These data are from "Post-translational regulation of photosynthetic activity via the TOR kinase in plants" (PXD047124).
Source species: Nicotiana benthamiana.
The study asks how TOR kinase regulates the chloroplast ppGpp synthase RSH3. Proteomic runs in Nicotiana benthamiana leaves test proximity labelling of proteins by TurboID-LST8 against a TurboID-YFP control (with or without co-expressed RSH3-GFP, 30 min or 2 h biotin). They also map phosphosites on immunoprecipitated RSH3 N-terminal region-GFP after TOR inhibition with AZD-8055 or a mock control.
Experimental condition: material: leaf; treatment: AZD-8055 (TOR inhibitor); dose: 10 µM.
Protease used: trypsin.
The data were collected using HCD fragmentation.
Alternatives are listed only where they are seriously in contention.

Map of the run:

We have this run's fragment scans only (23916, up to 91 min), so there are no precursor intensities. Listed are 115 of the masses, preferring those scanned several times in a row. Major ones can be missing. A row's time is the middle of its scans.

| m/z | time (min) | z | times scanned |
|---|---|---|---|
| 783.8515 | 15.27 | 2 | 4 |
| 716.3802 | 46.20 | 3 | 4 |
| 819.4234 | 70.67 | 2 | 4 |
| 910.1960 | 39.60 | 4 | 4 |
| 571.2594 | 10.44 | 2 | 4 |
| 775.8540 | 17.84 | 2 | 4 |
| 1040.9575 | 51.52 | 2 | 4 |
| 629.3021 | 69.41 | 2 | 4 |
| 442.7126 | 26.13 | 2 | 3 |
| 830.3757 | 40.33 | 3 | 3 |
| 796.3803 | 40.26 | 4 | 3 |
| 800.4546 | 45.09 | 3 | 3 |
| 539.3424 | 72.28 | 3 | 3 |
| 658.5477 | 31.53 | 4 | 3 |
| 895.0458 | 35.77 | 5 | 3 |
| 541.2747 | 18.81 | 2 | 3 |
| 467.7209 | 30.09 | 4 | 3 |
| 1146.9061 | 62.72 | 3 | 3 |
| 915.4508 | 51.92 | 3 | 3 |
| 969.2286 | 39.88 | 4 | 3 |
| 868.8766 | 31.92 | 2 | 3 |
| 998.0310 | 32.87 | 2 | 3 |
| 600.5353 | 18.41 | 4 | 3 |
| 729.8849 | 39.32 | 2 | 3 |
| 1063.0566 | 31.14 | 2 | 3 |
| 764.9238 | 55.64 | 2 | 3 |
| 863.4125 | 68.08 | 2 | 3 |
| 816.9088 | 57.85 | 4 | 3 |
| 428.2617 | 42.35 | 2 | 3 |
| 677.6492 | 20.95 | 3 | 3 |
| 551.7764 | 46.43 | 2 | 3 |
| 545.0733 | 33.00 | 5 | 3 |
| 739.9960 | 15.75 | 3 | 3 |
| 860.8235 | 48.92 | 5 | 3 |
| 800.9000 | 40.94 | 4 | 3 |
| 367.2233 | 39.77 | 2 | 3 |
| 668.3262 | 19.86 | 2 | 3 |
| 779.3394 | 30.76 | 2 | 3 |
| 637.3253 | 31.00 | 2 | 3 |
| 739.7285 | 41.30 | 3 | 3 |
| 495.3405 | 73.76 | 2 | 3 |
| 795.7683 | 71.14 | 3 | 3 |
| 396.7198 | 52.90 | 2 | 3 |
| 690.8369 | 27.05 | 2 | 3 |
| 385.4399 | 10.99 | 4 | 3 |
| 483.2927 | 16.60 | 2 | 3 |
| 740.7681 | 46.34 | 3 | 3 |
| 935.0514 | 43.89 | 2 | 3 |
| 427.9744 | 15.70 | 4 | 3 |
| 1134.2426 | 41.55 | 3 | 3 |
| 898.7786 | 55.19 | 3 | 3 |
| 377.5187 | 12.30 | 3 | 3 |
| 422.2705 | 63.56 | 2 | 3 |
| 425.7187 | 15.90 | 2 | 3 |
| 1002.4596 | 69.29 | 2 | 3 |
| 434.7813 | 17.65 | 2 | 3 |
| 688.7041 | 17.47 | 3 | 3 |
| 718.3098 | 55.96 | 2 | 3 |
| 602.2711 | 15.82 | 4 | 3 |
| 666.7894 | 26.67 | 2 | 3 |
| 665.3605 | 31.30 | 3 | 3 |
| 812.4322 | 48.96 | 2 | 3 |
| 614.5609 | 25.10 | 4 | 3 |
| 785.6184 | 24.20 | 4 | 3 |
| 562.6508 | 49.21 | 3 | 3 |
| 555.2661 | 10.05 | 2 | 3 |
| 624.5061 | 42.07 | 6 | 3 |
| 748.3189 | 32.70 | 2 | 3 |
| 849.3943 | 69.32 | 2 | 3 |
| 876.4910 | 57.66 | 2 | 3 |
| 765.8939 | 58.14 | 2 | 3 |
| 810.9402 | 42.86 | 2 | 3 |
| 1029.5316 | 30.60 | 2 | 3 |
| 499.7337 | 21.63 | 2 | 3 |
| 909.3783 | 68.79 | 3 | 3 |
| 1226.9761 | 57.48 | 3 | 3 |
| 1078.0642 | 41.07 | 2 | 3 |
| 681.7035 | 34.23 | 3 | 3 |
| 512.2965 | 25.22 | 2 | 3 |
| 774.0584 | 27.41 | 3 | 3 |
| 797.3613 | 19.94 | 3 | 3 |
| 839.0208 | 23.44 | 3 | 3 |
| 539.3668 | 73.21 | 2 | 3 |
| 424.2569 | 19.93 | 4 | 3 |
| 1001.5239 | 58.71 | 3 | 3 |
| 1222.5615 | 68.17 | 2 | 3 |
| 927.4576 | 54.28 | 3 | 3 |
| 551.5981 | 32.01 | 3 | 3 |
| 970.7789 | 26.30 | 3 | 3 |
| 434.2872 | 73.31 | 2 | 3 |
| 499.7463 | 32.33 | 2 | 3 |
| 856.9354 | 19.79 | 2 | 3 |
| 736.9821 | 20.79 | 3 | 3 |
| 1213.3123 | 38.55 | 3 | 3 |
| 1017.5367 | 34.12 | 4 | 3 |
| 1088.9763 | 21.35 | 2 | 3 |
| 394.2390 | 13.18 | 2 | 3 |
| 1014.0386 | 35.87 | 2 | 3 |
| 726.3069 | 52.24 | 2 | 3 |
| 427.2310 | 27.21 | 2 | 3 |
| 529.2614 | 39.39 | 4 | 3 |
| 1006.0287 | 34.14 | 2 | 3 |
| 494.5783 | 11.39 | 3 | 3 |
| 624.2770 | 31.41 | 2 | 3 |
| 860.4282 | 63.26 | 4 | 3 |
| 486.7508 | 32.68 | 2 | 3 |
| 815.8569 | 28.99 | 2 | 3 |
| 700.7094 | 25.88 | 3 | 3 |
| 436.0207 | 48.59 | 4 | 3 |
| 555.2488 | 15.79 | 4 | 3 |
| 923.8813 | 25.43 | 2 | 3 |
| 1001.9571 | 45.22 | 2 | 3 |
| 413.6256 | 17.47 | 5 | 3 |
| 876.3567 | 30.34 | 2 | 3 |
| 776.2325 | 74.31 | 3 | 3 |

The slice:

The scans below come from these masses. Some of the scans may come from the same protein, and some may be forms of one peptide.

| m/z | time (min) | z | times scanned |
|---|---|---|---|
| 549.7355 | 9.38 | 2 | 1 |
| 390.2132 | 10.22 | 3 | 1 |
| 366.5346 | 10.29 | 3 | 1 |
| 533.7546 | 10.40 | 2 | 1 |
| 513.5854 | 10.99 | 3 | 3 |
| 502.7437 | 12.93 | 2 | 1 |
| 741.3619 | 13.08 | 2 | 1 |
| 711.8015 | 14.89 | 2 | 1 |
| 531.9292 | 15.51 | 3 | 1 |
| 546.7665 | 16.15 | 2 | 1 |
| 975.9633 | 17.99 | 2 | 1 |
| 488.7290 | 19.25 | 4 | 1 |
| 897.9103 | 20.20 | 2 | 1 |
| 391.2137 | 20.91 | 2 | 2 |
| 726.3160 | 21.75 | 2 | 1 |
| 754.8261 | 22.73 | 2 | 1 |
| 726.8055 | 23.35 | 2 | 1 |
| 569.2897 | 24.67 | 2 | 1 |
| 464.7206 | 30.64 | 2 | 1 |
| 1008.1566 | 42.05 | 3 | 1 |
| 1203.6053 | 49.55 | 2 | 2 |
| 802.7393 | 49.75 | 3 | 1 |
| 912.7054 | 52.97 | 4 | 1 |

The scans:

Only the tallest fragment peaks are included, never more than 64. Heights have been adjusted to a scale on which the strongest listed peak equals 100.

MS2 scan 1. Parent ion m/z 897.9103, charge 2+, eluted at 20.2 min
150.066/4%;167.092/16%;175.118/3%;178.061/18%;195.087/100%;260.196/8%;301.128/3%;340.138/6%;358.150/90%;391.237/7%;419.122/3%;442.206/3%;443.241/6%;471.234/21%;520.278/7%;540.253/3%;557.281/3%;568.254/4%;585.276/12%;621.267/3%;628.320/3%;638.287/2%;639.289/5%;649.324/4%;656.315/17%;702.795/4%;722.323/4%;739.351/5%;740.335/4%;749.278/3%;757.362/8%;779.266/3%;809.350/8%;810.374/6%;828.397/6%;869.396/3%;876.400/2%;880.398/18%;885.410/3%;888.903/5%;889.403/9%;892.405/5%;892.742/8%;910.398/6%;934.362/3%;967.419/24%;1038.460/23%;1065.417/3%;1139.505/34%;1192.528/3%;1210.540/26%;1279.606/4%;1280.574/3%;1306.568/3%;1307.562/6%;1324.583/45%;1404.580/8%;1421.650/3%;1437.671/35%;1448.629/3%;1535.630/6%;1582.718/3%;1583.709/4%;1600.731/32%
Top candidate: GHYLNATAGTC(cam)EEMIK (very high)
From: Ribulose bisphosphate carboxylase large chain (rbcL, Q3C1J4, Nicotiana sylvestris)
Fragment ions:
260.196  y_2
391.237  y_3
520.278  y_4
649.324  y_5
809.350  y_6
910.398  y_7
967.419  y_8
1038.460  y_9
1139.505  y_10
1210.540  y_11
1324.583  y_12
1437.671  y_13
1600.731  y_14
869.396  y_15^2+
195.087  b_2
358.150  b_3
471.234  b_4
585.276  b_5
656.315  b_6
757.362  b_7
828.397  b_8
1404.580  b_13
702.795  b_13^2+
1535.630  b_14
1192.528  y_11-18
1306.568  y_12-18
1307.562  y_12-17
1582.718  y_14-18
1583.709  y_14-17
340.138  b_3-18
568.254  b_5-17
639.289  b_6-17
739.351  b_7-18
740.335  b_7-17
167.092  a_2
443.241  a_4
557.281  a_5
628.320  a_6
888.903  precursor-18^2+
889.403  precursor-17^2+
301.128  HY internal
419.122  C(cam)EE internal

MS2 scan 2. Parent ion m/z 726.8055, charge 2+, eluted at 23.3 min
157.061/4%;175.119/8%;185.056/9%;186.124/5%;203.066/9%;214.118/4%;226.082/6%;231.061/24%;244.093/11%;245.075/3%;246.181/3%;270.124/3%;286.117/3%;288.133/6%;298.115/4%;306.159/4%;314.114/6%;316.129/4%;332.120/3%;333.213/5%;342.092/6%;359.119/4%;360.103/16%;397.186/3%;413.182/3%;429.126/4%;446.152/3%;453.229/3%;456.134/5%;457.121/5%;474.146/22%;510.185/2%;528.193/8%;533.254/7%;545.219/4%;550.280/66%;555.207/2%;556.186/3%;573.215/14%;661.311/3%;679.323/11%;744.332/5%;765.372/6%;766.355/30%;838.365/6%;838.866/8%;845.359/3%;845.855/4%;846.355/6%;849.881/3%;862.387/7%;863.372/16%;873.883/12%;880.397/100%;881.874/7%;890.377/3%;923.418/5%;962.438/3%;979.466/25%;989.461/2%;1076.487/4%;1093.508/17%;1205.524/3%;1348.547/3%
Top candidate: DDENVNSQ(deam)PFMR (very high)
From: Ribulose bisphosphate carboxylase large chain (rbcL, Q3C1J4, Nicotiana sylvestris)
Fragment ions:
175.119  y_1
306.159  y_2
453.229  y_3
550.280  y_4
679.323  y_5
766.355  y_6
880.397  y_7
979.466  y_8
1093.508  y_9
231.061  b_2
360.103  b_3
474.146  b_4
573.215  b_5
533.254  y_4-17
862.387  y_7-18
863.372  y_7-17
962.438  y_8-17
1076.487  y_9-17
1205.524  y_10-17
342.092  b_3-18
456.134  b_4-18
457.121  b_4-17
555.207  b_5-18
556.186  b_5-17
203.066  a_2
446.152  a_4
545.219  a_5
186.124  NV-28 internal
214.118  NV internal
226.082  EN-18 internal
244.093  EN internal
245.075  DE internal
359.119  DEN internal

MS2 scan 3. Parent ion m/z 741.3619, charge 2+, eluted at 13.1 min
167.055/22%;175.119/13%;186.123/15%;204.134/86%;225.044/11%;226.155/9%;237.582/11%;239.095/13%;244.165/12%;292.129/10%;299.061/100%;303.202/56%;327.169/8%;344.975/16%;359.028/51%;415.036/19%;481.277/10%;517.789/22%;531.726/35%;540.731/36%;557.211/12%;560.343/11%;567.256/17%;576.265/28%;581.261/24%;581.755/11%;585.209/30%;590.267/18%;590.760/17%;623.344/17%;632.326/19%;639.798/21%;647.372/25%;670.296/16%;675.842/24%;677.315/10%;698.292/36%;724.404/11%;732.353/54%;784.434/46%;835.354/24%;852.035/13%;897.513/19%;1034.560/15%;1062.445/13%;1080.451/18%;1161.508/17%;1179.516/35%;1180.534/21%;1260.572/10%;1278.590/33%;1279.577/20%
Top candidate: MSGGDHIHSGTVVGK (very high)
From: Ribulose bisphosphate carboxylase large chain (rbcL, Q3C1J4, Nicotiana sylvestris)
Fragment ions:
204.134  y_2
303.202  y_3
560.343  y_6
647.372  y_7
784.434  y_8
897.513  y_9
517.789  y_10^2+
632.326  y_13^2+
675.842  y_14^2+
585.209  b_6
698.292  b_7
835.354  b_8
1080.451  b_11
540.731  b_11^2+
1179.516  b_12
590.267  b_12^2+
1278.590  b_13
639.798  b_13^2+
186.123  y_2-18
1062.445  b_11-18
531.726  b_11-18^2+
1161.508  b_12-18
581.261  b_12-18^2+
1260.572  b_13-18
557.211  a_6
670.296  a_7
732.353  precursor-18^2+

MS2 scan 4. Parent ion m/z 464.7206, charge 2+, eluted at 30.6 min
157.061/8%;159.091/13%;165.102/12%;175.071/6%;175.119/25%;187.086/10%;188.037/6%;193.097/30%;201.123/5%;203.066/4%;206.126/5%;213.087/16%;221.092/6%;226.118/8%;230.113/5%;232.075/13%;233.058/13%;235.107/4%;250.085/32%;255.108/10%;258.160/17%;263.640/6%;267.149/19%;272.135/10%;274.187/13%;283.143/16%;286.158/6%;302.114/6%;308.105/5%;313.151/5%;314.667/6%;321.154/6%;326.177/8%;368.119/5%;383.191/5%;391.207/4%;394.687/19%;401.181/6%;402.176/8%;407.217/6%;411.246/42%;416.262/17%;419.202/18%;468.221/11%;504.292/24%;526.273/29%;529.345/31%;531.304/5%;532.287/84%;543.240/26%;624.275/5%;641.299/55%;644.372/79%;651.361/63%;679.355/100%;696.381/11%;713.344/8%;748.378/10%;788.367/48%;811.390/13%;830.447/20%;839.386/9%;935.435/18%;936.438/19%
Top candidate: DRFLFC(cam)A (high)
From: Ribulose bisphosphate carboxylase large chain (rbcL, Q3C1J4, Nicotiana sylvestris)
Fragment ions:
250.085  y_2
272.135  b_2
419.202  b_3
532.287  b_4
679.355  b_5
839.386  b_6
232.075  y_2-18
255.108  b_2-17
402.176  b_3-17
391.207  a_3
504.292  a_4
651.361  a_5
811.390  a_6

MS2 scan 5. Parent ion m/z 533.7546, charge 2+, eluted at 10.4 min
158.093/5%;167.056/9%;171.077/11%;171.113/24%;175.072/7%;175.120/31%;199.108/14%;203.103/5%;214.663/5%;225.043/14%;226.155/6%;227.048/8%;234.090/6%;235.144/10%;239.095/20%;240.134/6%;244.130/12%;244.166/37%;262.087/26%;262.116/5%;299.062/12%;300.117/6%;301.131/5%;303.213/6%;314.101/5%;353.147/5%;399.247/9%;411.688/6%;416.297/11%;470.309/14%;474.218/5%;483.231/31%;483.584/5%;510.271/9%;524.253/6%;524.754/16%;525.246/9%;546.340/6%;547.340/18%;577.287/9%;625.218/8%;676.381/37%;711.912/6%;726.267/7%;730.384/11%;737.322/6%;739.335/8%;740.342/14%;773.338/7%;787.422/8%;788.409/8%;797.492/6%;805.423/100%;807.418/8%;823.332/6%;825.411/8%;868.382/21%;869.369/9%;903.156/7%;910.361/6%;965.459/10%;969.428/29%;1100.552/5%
Top candidate: TC(cam)EEMIKR (very high)
From: Ribulose bisphosphate carboxylase large chain (rbcL, Q3C1J4, Nicotiana sylvestris)
Fragment ions:
175.120  y_1
303.213  y_2
416.297  y_3
547.340  y_4
676.381  y_5
805.423  y_6
965.459  y_7
483.231  y_7^2+
262.087  b_2
158.093  y_1-17
787.422  y_6-18
788.409  y_6-17
234.090  a_2
524.754  precursor-18^2+
525.246  precursor-17^2+

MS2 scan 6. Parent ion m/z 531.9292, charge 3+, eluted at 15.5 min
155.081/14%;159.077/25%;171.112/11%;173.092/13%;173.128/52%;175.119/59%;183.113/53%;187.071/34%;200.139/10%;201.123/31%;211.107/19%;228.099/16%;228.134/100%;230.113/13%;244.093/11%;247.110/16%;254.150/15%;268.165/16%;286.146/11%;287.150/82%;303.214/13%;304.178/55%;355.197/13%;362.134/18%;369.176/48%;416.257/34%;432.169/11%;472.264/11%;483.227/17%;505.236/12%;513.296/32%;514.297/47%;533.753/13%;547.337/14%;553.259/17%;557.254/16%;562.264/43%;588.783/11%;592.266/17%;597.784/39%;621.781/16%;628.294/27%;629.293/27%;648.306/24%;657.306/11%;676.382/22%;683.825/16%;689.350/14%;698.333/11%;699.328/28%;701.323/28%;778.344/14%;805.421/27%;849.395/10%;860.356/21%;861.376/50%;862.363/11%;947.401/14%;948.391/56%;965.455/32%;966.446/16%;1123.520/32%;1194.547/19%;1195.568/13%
Compared with scan 5, this peptide measures about 527.27 Da heavier. The peaks in common include that scan's y_1, y_2, y_4, y_5, y_6, y_7 and y_7^2+.
Top candidate: LNATAGTC(cam)EEMIKR (very high)
From: Ribulose bisphosphate carboxylase large chain (rbcL, Q3C1J4, Nicotiana sylvestris)
Fragment ions:
175.119  y_1
303.214  y_2
547.337  y_4
676.382  y_5
805.421  y_6
965.455  y_7
483.227  y_7^2+
533.753  y_8^2+
1123.520  y_9
562.264  y_9^2+
1194.547  y_10
597.784  y_10^2+
648.306  y_11^2+
683.825  y_12^2+
228.134  b_2
553.259  y_9-18^2+
588.783  y_10-18^2+
211.107  b_2-17
701.323  b_13-18^2+
200.139  a_2
230.113  TAG internal

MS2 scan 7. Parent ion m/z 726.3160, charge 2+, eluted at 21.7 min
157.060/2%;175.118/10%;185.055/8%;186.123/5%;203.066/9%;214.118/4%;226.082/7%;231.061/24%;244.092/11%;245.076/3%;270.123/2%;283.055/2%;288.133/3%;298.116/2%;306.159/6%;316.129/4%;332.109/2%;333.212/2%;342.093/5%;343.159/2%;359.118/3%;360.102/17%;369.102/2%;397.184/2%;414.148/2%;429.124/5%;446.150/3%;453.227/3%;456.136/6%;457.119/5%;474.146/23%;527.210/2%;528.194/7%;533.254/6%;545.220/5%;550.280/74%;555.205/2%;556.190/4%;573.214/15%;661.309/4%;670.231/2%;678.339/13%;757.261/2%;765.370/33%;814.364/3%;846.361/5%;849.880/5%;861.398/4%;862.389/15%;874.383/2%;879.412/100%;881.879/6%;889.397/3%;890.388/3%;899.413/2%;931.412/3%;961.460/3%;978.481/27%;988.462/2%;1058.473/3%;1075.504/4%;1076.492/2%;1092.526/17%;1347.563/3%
Relative to scan 2, the neutral mass is about 0.98 Da lighter. Shared peaks include that scan's b_2, b_3, b_4, b_5, y_1, y_2, y_3 and y_4. Shifted by that mass: that scan's y_5 to 678.339, y_6 to 765.370, y_7 to 879.412, y_8 to 978.481, y_9 to 1092.526.
Top candidate: DDENVNSQPFMR (very high)
From: Ribulose bisphosphate carboxylase large chain (rbcL, Q3C1J4, Nicotiana sylvestris)
Fragment ions:
175.118  y_1
306.159  y_2
453.227  y_3
550.280  y_4
678.339  y_5
765.370  y_6
879.412  y_7
978.481  y_8
1092.526  y_9
231.061  b_2
360.102  b_3
474.146  b_4
573.214  b_5
533.254  y_4-17
661.309  y_5-17
861.398  y_7-18
862.389  y_7-17
961.460  y_8-17
1075.504  y_9-17
342.093  b_3-18
456.136  b_4-18
457.119  b_4-17
555.205  b_5-18
556.190  b_5-17
670.231  b_6-17
757.261  b_7-17
203.066  a_2
332.109  a_3
446.150  a_4
545.220  a_5
186.123  NV-28 internal
214.118  NV internal
226.082  EN-18 internal
244.092  EN internal
245.076  DE internal
343.159  ENV internal
359.118  DEN internal

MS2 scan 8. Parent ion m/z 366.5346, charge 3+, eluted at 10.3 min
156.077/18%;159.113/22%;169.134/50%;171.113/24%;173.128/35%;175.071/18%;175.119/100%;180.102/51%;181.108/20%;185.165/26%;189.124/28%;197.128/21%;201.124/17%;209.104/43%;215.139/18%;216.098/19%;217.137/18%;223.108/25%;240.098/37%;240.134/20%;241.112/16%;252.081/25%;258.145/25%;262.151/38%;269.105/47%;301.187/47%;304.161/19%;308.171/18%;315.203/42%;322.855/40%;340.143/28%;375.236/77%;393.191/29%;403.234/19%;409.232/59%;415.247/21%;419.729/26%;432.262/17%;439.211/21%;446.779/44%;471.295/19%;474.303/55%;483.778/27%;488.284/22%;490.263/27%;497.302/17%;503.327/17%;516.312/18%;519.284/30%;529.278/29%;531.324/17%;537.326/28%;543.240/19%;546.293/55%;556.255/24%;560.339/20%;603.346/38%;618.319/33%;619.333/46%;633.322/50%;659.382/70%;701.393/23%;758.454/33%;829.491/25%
Top candidate: MHAVIDRQK (very high)
From: Ribulose bisphosphate carboxylase large chain (rbcL, Q3C1J4, Nicotiana sylvestris)
Fragment ions:
546.293  y_4
659.382  y_5
758.454  y_6
829.491  y_7
415.247  y_7^2+
483.778  y_8^2+
322.855  y_8^3+
269.105  b_2
340.143  b_3
439.211  b_4
258.145  y_2-17
529.278  y_4-17
241.112  a_2

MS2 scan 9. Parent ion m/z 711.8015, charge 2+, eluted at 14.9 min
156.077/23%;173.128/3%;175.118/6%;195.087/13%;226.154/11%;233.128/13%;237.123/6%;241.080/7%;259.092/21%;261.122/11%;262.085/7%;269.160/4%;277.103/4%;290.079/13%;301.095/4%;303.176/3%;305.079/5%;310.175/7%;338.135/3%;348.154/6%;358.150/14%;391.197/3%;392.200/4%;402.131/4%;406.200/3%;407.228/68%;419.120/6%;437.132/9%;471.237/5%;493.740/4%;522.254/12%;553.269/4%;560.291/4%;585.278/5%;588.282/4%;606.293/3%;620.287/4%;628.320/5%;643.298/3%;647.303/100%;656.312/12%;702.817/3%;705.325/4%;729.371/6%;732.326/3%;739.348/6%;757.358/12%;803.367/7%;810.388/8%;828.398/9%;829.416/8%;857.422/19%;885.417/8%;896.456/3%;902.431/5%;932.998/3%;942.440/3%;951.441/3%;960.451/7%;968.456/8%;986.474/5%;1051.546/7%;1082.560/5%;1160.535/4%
Compared with scan 1, the neutral mass is about 372.22 Da lighter. Shared peaks include scan 1's b_2, b_3, b_4, b_5, b_6, b_7 and b_8. Moved by the same mass: that scan's y_5 to 277.103 (y_2 here), y_6 to 437.132 (y_3 here).
Top candidate: GHYLNATAGTC(cam)EE (very high)
From: Ribulose bisphosphate carboxylase large chain (rbcL, Q3C1J4, Nicotiana sylvestris)
Fragment ions:
277.103  y_2
437.132  y_3
195.087  b_2
358.150  b_3
471.237  b_4
585.278  b_5
656.312  b_6
757.358  b_7
828.398  b_8
885.417  b_9
986.474  b_10
493.740  b_10^2+
259.092  y_2-18
419.120  y_3-18
739.348  b_7-18
810.388  b_8-18
968.456  b_10-18
628.320  a_6
729.371  a_7
857.422  a_9
391.197  YLN internal

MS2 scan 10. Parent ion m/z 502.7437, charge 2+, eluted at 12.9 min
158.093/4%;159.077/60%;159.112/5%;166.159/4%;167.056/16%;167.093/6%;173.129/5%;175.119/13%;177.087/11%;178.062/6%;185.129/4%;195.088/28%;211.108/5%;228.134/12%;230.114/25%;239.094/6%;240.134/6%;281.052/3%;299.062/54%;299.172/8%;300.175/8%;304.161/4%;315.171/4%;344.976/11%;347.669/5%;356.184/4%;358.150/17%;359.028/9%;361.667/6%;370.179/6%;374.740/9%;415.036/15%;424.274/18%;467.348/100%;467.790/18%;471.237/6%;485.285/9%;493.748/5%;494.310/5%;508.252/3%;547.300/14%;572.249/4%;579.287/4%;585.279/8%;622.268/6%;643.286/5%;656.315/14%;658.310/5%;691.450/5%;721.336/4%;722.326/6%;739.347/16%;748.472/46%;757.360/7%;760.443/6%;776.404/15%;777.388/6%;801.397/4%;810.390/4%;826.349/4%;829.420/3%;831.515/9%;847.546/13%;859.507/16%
Against scan 9, the neutral mass is about 418.12 Da lighter. Recurring here: scan 9's b_2, b_3, b_4, b_5, b_6 and b_7.
Top candidate: GHYLNATAGT (very high)
From: Ribulose bisphosphate carboxylase large chain (rbcL, Q3C1J4, Nicotiana sylvestris)
Fragment ions:
177.087  y_2
810.390  y_8
195.088  b_2
358.150  b_3
471.237  b_4
585.279  b_5
656.315  b_6
757.360  b_7
159.077  y_2-18
230.114  y_3-18
739.347  b_7-18
370.179  b_7-18^2+
167.093  a_2
299.172  LNA internal

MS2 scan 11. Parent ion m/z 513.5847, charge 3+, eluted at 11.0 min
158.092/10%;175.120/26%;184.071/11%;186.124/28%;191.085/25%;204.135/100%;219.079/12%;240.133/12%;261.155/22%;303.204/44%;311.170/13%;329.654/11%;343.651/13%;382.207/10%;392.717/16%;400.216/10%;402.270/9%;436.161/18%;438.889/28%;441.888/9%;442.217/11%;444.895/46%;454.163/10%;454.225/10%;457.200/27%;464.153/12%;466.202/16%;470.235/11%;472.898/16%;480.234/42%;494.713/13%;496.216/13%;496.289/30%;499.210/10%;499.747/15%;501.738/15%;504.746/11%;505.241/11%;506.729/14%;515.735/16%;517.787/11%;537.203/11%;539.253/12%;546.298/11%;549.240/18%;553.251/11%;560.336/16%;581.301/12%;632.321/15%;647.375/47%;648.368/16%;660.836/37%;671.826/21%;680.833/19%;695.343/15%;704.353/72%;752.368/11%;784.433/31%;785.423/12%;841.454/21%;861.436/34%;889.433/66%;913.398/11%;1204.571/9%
Compared with scan 3, this peptide measures about 57.02 Da heavier. Recurring here: scan 3's y_2, y_3, y_6, y_7 and y_8. Shifted by that mass, divided by the ion's charge: that scan's y_10^2+ to 546.298, y_13^2+ to 660.836, y_14^2+ to 704.353.
Top candidate: MSGGDH(cam)IHSGTVVGK (low); else MSGGDHIH(cam)SGTVVGK (very low); else MSGGD(cam)HIHSGTVVGK (very low)
Positional isomers that this scan does not fully resolve.
From: Ribulose bisphosphate carboxylase large chain (rbcL, Q3C1J4, Nicotiana sylvestris), if the peptide is right
Fragment ions for the leading candidate:
204.135  y_2
303.204  y_3
402.270  y_4
560.336  y_6
647.375  y_7
784.433  y_8
392.717  y_8^2+
546.298  y_10^2+
632.321  y_12^2+
660.836  y_13^2+
704.353  y_14^2+
219.079  b_2
186.124  y_2-18
695.343  y_14-18^2+
191.085  a_2

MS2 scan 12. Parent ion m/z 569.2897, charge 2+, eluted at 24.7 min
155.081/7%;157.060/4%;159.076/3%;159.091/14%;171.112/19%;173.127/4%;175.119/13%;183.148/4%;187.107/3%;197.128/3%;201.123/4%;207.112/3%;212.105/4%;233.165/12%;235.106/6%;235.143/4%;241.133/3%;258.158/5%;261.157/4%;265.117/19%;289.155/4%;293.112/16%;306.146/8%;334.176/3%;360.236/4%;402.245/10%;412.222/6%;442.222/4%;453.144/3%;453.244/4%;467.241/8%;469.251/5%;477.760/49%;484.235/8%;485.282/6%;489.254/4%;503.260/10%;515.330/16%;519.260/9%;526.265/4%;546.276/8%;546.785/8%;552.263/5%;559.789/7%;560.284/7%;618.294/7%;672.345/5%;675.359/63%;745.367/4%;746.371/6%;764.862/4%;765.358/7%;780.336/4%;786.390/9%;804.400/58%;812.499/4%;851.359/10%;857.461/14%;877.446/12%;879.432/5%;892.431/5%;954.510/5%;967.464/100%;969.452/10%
Top candidate: AVYEC(cam)LRGGL (very high)
From: Ribulose bisphosphate carboxylase large chain (rbcL, Q3C1J4, Nicotiana sylvestris)
Fragment ions:
402.245  y_4
515.330  y_5
675.359  y_6
804.400  y_7
967.464  y_8
484.235  y_8^2+
171.112  b_2
334.176  b_3
892.431  b_7
786.390  y_7-18
560.284  precursor-18^2+
265.117  YE-28 internal
293.112  YE internal
453.144  YEC(cam) internal

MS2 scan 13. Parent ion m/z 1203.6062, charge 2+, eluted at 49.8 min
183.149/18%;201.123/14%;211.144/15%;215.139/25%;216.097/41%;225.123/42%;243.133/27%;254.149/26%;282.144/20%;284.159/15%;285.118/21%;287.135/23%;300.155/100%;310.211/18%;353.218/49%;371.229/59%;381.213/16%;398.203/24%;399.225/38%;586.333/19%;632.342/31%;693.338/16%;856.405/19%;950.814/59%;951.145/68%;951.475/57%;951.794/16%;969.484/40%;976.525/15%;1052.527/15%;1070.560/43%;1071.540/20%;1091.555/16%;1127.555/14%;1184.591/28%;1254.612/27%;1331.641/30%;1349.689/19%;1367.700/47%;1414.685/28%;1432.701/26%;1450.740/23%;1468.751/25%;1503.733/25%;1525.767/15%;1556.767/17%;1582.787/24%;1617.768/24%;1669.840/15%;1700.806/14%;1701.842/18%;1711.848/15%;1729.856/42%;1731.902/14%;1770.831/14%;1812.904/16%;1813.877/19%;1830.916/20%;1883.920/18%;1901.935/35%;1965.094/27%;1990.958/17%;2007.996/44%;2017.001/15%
Top candidate: ELGVPIVMHDYLTGGFTANTSLA (very high)
From: Ribulose bisphosphate carboxylase large chain (rbcL, Q3C1J4, Nicotiana sylvestris)
Fragment ions:
2007.996  y_19
243.133  b_2
300.155  b_3
399.225  b_4
976.525  b_9
1091.555  b_10
1254.612  b_11
1367.700  b_12
1468.751  b_13
1525.767  b_14
1582.787  b_15
1729.856  b_16
1830.916  b_17
1901.935  b_18
951.475  b_18^2+
1990.958  y_19-17
225.123  b_2-18
282.144  b_3-18
381.213  b_4-18
1349.689  b_12-18
1450.740  b_13-18
1711.848  b_16-18
1812.904  b_17-18
1883.920  b_18-18
215.139  a_2
371.229  a_4
183.149  PI-28 internal
201.123  SL internal
211.144  PI internal
216.097  NT internal
254.149  GVP internal
287.135  TAN internal
310.211  VPI internal
693.338  PIVMHD internal

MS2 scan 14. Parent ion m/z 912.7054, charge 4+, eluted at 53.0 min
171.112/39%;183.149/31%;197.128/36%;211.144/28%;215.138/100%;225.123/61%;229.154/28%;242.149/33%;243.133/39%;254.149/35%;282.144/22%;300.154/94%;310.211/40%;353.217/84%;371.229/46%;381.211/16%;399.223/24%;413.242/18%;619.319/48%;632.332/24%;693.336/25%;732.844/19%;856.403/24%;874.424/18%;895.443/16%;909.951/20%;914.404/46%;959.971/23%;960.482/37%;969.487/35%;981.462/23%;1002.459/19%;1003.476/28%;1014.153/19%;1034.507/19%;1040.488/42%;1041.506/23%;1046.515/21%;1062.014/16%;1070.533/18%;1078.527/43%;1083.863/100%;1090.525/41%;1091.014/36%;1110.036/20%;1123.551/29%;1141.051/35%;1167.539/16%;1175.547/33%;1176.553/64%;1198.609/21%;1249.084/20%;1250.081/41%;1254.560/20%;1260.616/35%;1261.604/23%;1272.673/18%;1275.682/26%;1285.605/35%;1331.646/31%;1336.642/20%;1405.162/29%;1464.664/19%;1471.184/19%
Compared with scan 13, this peptide measures about 1241.59 Da heavier. Shared peaks include scan 13's b_2, b_3 and b_4.
Top candidate: ELGVPIVMHDYLTGGFTANTSLAHYC(cam)RDNGLLL (high)
From: Ribulose bisphosphate carboxylase large chain (rbcL, Q3C1J4, Nicotiana sylvestris)
Fragment ions:
960.482  y_8
1123.551  y_9
1260.616  y_10
1331.646  y_11
959.971  y_17^2+
1062.014  y_19^2+
1090.525  y_20^2+
1141.051  y_21^2+
1336.642  y_24^2+
1405.162  y_25^2+
1083.863  y_29^3+
243.133  b_2
300.154  b_3
399.223  b_4
1040.488  b_28^3+
225.123  b_2-18
282.144  b_3-18
381.211  b_4-18
215.138  a_2
371.229  a_4
254.149  GVP internal
310.211  VPI internal
693.336  PIVMHD internal

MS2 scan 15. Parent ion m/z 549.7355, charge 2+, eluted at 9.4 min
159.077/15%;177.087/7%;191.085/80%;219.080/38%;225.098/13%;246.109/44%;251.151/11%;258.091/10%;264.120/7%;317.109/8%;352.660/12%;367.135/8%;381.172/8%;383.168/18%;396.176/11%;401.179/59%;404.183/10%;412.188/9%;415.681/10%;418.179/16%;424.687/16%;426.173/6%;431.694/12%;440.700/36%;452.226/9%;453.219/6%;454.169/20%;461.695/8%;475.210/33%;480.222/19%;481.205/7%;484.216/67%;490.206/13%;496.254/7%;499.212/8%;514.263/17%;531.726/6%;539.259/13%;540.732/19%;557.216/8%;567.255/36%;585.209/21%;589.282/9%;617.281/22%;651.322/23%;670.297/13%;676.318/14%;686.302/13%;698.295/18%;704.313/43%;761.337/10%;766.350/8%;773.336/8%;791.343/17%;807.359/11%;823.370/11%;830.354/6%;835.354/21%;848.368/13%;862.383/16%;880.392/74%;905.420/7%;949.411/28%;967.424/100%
Relative to scan 3, the neutral mass is about 383.25 Da lighter. The peaks in common include scan 3's b_6, b_7 and b_8. Shifted by that mass, divided by the ion's charge: that scan's y_6 to 177.087 (y_2 here), y_7 to 264.120 (y_3 here), y_8 to 401.179 (y_4 here), y_9 to 514.263 (y_5 here), y_13^2+ to 440.700 (y_9^2+ here).
Top candidate: MSGGDHIHSGT (very high)
From: Ribulose bisphosphate carboxylase large chain (rbcL, Q3C1J4, Nicotiana sylvestris)
Fragment ions:
177.087  y_2
264.120  y_3
401.179  y_4
514.263  y_5
651.322  y_6
766.350  y_7
823.370  y_8
412.188  y_8^2+
880.392  y_9
440.700  y_9^2+
967.424  y_10
484.216  y_10^2+
219.080  b_2
585.209  b_6
698.295  b_7
835.354  b_8
418.179  b_8^2+
461.695  b_9^2+
490.206  b_10^2+
159.077  y_2-18
246.109  y_3-18
383.168  y_4-18
496.254  y_5-18
862.383  y_9-18
431.694  y_9-18^2+
949.411  y_10-18
475.210  y_10-18^2+
258.091  b_3-18
481.205  b_10-18^2+
191.085  a_2
557.216  a_6
670.297  a_7
807.359  a_8
540.732  precursor-18^2+
225.098  HS internal
251.151  HI internal
317.109  SGGD internal
367.135  GGDH internal

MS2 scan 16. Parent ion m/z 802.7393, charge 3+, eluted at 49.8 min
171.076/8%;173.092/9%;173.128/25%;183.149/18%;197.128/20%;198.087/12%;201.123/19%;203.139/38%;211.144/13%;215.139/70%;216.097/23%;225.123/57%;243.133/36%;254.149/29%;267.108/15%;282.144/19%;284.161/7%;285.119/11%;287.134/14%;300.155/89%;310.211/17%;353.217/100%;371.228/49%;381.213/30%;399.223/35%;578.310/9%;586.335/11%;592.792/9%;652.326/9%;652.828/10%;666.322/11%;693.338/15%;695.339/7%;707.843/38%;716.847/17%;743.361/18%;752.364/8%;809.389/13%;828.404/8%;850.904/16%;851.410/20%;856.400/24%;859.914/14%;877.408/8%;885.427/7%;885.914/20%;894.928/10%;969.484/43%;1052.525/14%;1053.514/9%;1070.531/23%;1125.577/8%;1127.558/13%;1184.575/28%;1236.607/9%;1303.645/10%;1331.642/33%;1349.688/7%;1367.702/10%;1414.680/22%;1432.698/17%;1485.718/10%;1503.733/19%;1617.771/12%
Same neutral mass as scan 13, in a different charge state and at about the same time. The peaks in common include that scan's b_2, b_3, b_4 and b_12.
Top candidate: ELGVPIVMHDYLTGGFTANTSLA (low)
From: Ribulose bisphosphate carboxylase large chain (rbcL, Q3C1J4, Nicotiana sylvestris), if the peptide is right
Fragment ions:
203.139  y_2
243.133  b_2
300.155  b_3
399.223  b_4
1367.702  b_12
225.123  b_2-18
282.144  b_3-18
381.213  b_4-18
1236.607  b_11-18
1349.688  b_12-18
215.139  a_2
371.228  a_4
198.087  TGG-18 internal
216.097  TGG internal
254.149  GVP internal
287.134  TAN internal
310.211  VPI internal
578.310  PIVMH internal
693.338  PIVMHD internal

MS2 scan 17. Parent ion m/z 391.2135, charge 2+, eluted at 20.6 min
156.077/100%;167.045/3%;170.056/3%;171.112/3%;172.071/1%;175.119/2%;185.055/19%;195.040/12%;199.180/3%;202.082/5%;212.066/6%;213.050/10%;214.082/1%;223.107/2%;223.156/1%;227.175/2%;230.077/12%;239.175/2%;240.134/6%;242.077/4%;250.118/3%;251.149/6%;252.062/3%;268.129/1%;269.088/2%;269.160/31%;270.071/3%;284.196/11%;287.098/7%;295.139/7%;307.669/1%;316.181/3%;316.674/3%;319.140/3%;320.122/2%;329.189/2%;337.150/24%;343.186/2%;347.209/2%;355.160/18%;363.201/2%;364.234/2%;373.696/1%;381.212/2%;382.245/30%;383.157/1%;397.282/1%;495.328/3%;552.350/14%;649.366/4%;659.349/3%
Top candidate: DNGLLLH (very high)
From: Ribulose bisphosphate carboxylase large chain (rbcL, Q3C1J4, Nicotiana sylvestris)
Fragment ions:
156.077  y_1
269.160  y_2
382.245  y_3
495.328  y_4
552.350  y_5
230.077  b_2
287.098  b_3
251.149  y_2-18
364.234  y_3-18
649.366  y_6-17
212.066  b_2-18
213.050  b_2-17
269.088  b_3-18
270.071  b_3-17
383.157  b_4-17
202.082  a_2
171.112  GL internal
172.071  NG internal
199.180  LL-28 internal
227.175  LL internal
284.196  GLL internal
397.282  GLLL internal

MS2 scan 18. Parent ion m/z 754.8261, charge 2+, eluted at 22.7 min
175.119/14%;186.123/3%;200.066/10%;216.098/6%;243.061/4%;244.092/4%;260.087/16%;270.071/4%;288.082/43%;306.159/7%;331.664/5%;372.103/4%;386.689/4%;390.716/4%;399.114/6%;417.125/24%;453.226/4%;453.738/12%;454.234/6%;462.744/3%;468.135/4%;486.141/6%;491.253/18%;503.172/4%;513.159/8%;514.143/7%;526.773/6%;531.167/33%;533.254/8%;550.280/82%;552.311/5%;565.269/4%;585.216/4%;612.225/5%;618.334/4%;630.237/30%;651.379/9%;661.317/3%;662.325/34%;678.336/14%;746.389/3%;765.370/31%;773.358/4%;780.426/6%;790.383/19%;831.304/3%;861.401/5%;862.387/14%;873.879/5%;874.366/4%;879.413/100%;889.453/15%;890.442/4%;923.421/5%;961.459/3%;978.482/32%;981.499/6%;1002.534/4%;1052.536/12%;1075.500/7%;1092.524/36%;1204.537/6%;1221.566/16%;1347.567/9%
Top candidate: (cam)-DDENVNSQPFMR (low); else DD(cam)ENVNSQPFMR (very low); else D(cam)DENVNSQPFMR (very low)
Positional isomers that this scan does not fully resolve.
From: Ribulose bisphosphate carboxylase large chain (rbcL, Q3C1J4, Nicotiana sylvestris), if the peptide is right
Fragment ions for the leading candidate:
175.119  y_1
306.159  y_2
453.226  y_3
550.280  y_4
678.336  y_5
765.370  y_6
879.413  y_7
978.482  y_8
1092.524  y_9
1221.566  y_10
288.082  b_2
417.125  b_3
531.167  b_4
630.237  b_5
831.304  b_7
533.254  y_4-17
661.317  y_5-17
861.401  y_7-18
862.387  y_7-17
961.459  y_8-17
1075.500  y_9-17
1204.537  y_10-17
270.071  b_2-18
399.114  b_3-18
513.159  b_4-18
514.143  b_4-17
612.225  b_5-18
260.087  a_2
503.172  a_4
216.098  SQ internal
244.092  EN internal

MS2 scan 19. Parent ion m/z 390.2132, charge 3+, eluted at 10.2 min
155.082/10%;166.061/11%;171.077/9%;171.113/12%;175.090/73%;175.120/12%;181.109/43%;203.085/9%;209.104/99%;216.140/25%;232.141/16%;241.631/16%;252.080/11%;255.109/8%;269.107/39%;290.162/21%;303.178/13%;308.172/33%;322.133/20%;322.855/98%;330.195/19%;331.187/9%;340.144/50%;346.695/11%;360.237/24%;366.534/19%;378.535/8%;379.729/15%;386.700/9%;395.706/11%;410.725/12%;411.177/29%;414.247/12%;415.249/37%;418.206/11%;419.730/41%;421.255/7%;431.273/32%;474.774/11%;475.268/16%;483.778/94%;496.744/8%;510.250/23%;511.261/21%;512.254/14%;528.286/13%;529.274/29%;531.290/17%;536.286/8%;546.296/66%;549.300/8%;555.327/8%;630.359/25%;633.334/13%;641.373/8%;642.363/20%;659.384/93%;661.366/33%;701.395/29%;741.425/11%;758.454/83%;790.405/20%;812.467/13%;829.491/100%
Relative to scan 8, this peptide measures about 71.04 Da heavier. Recurring here: scan 8's y_4, y_5, y_6, y_7, y_7^2+, y_8^2+ and y_8^3+. Moved by the same mass: scan 8's b_2 to 340.144 (b_3 here), b_3 to 411.177 (b_4 here), b_4 to 510.250 (b_5 here).
Top candidate: AMHAVIDRQK (very high)
From: Ribulose bisphosphate carboxylase large chain (rbcL, Q3C1J4, Nicotiana sylvestris)
Fragment ions:
431.273  y_3
216.140  y_3^2+
546.296  y_4
659.384  y_5
330.195  y_5^2+
758.454  y_6
379.729  y_6^2+
829.491  y_7
415.249  y_7^2+
483.778  y_8^2+
322.855  y_8^3+
549.300  y_9^2+
366.534  y_9^3+
203.085  b_2
340.144  b_3
411.177  b_4
510.250  b_5
414.247  y_3-17
528.286  y_4-18
529.274  y_4-17
641.373  y_5-18
642.363  y_5-17
741.425  y_6-17
812.467  y_7-17
474.774  y_8-18^2+
475.268  y_8-17^2+
322.133  b_3-18
175.090  a_2
171.113  AV internal
181.109  HA-28 internal
209.104  HA internal
269.107  MH internal
308.172  HAV internal
421.255  HAVI internal

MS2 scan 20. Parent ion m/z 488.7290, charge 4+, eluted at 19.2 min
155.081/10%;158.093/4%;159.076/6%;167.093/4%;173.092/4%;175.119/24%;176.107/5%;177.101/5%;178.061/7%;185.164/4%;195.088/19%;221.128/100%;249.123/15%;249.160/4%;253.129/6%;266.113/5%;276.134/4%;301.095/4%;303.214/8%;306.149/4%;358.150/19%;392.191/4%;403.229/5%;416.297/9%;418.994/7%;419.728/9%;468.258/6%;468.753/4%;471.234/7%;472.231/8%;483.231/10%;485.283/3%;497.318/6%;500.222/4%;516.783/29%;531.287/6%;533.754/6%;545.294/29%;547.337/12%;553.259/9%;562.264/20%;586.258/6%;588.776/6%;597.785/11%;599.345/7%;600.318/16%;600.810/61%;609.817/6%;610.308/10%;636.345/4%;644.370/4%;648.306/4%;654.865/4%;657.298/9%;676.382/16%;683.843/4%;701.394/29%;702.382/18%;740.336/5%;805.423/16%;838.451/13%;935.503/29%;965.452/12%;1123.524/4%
Against scan 1, this peptide measures about 157.08 Da heavier. Shared peaks include scan 1's b_2, b_3 and b_4.
Top candidate: GHYLN(deam)ATAGTC(cam)EEMIKR (very high)
From: Ribulose bisphosphate carboxylase large chain (rbcL, Q3C1J4, Nicotiana sylvestris)
Fragment ions:
175.119  y_1
303.214  y_2
416.297  y_3
547.337  y_4
676.382  y_5
805.423  y_6
965.452  y_7
483.231  y_7^2+
533.754  y_8^2+
1123.524  y_9
562.264  y_9^2+
597.785  y_10^2+
648.306  y_11^2+
195.088  b_2
358.150  b_3
471.234  b_4
586.258  b_5
657.298  b_6
158.093  y_1-17
553.259  y_9-18^2+
588.776  y_10-18^2+
740.336  b_7-18
167.093  a_2

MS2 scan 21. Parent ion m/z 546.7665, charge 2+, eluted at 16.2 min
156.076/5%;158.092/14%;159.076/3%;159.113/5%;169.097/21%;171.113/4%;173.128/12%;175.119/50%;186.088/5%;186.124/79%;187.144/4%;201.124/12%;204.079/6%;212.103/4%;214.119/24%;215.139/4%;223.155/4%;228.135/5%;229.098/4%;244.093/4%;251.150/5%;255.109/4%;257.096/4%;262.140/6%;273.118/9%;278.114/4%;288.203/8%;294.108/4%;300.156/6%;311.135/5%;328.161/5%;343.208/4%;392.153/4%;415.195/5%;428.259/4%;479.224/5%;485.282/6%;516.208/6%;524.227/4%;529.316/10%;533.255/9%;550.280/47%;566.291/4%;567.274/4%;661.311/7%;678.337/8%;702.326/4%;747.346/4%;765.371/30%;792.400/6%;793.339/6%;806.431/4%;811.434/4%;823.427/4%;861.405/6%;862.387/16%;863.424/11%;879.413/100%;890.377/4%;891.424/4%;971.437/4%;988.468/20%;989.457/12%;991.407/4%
Relative to scan 7, the neutral mass is about 359.10 Da lighter. Recurring here: that scan's y_1, y_4, y_5, y_6 and y_7. Moved by the same mass: scan 7's b_5 to 214.119 (b_2 here).
Top candidate: NVNSQPFMR (very high)
From: Ribulose bisphosphate carboxylase large chain (rbcL, Q3C1J4, Nicotiana sylvestris)
Fragment ions:
175.119  y_1
550.280  y_4
678.337  y_5
765.371  y_6
879.413  y_7
214.119  b_2
328.161  b_3
415.195  b_4
158.092  y_1-17
533.255  y_4-17
661.311  y_5-17
861.405  y_7-18
862.387  y_7-17
311.135  b_3-17
186.124  a_2

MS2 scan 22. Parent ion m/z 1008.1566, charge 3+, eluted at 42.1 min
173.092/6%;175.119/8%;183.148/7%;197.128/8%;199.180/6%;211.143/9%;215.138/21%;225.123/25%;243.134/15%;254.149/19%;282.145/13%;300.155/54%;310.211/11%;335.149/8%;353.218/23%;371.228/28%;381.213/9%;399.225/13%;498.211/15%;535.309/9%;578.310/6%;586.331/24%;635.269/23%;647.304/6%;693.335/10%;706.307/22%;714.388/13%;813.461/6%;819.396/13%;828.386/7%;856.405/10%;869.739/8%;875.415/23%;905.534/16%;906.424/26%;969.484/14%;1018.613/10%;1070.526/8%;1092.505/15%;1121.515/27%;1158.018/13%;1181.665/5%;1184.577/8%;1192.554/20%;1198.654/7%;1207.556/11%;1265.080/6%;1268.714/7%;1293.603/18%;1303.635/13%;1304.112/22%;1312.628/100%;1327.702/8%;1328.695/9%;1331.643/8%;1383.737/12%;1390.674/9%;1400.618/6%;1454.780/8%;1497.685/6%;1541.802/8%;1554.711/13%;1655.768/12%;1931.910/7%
Against scan 13, the neutral mass is about 616.25 Da heavier. Recurring here: that scan's b_2, b_3 and b_4.
Top candidate: ELGVPIVMHDYLTGGFTANTSLAHYC(cam)R (very high)
From: Ribulose bisphosphate carboxylase large chain (rbcL, Q3C1J4, Nicotiana sylvestris)
Fragment ions:
175.119  y_1
335.149  y_2
498.211  y_3
635.269  y_4
706.307  y_5
819.396  y_6
906.424  y_7
1121.515  y_9
1192.554  y_10
1293.603  y_11
647.304  y_11^2+
1497.685  y_13
1554.711  y_14
1655.768  y_15
828.386  y_15^2+
1931.910  y_17
1092.505  y_19^2+
1158.018  y_20^2+
1207.556  y_21^2+
1312.628  y_23^2+
1390.674  y_25^2+
243.134  b_2
300.155  b_3
399.225  b_4
1303.635  y_23-18^2+
1304.112  y_23-17^2+
225.123  b_2-18
282.145  b_3-18
381.213  b_4-18
215.138  a_2
371.228  a_4
173.092  TA internal
183.148  PI-28 internal
197.128  VP internal
211.143  PI internal
254.149  GVP internal
310.211  VPI internal
578.310  PIVMH internal
693.335  PIVMHD internal

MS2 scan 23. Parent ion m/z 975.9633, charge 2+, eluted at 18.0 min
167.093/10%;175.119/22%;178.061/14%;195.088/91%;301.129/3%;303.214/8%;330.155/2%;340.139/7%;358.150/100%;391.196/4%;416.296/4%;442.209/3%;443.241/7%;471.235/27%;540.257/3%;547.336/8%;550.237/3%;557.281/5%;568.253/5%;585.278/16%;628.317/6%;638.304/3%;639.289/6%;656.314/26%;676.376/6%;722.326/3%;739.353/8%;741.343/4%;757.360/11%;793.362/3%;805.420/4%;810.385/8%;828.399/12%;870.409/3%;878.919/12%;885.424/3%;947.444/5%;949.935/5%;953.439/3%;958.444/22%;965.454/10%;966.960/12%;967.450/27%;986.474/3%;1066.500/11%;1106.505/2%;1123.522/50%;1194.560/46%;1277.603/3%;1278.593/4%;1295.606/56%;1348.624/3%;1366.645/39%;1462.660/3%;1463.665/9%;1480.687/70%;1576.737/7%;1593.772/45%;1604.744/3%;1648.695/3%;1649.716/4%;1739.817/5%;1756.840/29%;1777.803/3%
Compared with scan 20, the neutral mass is about 0.97 Da lighter. Shared peaks include that scan's y_1, y_2, y_3, y_4, y_5, y_6, y_7 and y_9. Moved by the same mass: scan 20's b_5 to 585.278, b_6 to 656.314.
Top candidate: GHYLNATAGTC(cam)EEMIKR (very high)
From: Ribulose bisphosphate carboxylase large chain (rbcL, Q3C1J4, Nicotiana sylvestris)
Fragment ions:
175.119  y_1
303.214  y_2
416.296  y_3
547.336  y_4
676.376  y_5
805.420  y_6
965.454  y_7
1066.500  y_8
1123.522  y_9
1194.560  y_10
1295.606  y_11
1366.645  y_12
1480.687  y_13
1593.772  y_14
1756.840  y_15
878.919  y_15^2+
947.444  y_16^2+
195.088  b_2
358.150  b_3
471.235  b_4
585.278  b_5
656.314  b_6
757.360  b_7
828.399  b_8
885.424  b_9
986.474  b_10
1648.695  b_15
1106.505  y_9-17
1277.603  y_11-18
1348.624  y_12-18
1463.665  y_13-17
1576.737  y_14-17
1739.817  y_15-17
870.409  y_15-17^2+
340.139  b_3-18
568.253  b_5-17
638.304  b_6-18
639.289  b_6-17
739.353  b_7-18
810.385  b_8-18
167.093  a_2
330.155  a_3
443.241  a_4
557.281  a_5
628.317  a_6
966.960  precursor-18^2+
967.450  precursor-17^2+
301.129  HY internal
391.196  YLN internal

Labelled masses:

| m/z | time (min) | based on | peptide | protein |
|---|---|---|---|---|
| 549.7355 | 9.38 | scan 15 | MSGGDHIHSGT | rbcL |
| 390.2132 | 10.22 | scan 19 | AMHAVIDRQK | rbcL |
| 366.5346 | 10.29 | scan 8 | MHAVIDRQK | rbcL |
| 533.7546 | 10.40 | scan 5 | TC(cam)EEMIKR | rbcL |
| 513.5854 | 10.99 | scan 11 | MSGGDH(cam)IHSGTVVGK (uncertain) | rbcL, if the peptide is right |
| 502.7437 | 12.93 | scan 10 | GHYLNATAGT | rbcL |
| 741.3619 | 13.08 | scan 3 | MSGGDHIHSGTVVGK | rbcL |
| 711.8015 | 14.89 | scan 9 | GHYLNATAGTC(cam)EE | rbcL |
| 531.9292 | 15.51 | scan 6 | LNATAGTC(cam)EEMIKR | rbcL |
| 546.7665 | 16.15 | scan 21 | NVNSQPFMR | rbcL |
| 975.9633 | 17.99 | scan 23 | GHYLNATAGTC(cam)EEMIKR | rbcL |
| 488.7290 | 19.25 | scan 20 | GHYLN(deam)ATAGTC(cam)EEMIKR | rbcL |
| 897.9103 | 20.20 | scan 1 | GHYLNATAGTC(cam)EEMIK | rbcL |
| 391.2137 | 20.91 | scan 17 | DNGLLLH | rbcL |
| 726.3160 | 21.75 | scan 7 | DDENVNSQPFMR | rbcL |
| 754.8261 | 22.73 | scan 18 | (cam)-DDENVNSQPFMR (only a guess) | rbcL, if the peptide is right |
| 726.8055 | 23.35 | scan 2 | DDENVNSQ(deam)PFMR | rbcL |
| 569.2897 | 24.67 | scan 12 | AVYEC(cam)LRGGL | rbcL |
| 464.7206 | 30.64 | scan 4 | DRFLFC(cam)A | rbcL |
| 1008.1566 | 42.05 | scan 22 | ELGVPIVMHDYLTGGFTANTSLAHYC(cam)R | rbcL |
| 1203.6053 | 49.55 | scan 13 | ELGVPIVMHDYLTGGFTANTSLA | rbcL |
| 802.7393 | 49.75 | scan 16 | ELGVPIVMHDYLTGGFTANTSLA (uncertain) | rbcL, if the peptide is right |
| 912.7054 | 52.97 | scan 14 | ELGVPIVMHDYLTGGFTANTSLAHYC(cam)RDNGLLL | rbcL |

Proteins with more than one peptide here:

- Scans 1, 2, 3, 4, 5, 6, 7, 8, 9, 10, 12, 13, 14, 15, 17, 19, 20, 21, 22 and 23: 18 peptides of Ribulose bisphosphate carboxylase large chain (rbcL, Q3C1J4, Nicotiana sylvestris). These scans cover residues 188-197, 202-213, 216-222, 237-253, 259-292, 296-305 and 320-334 of its 477 residues. Scans 11, 16 and 18 may belong here too.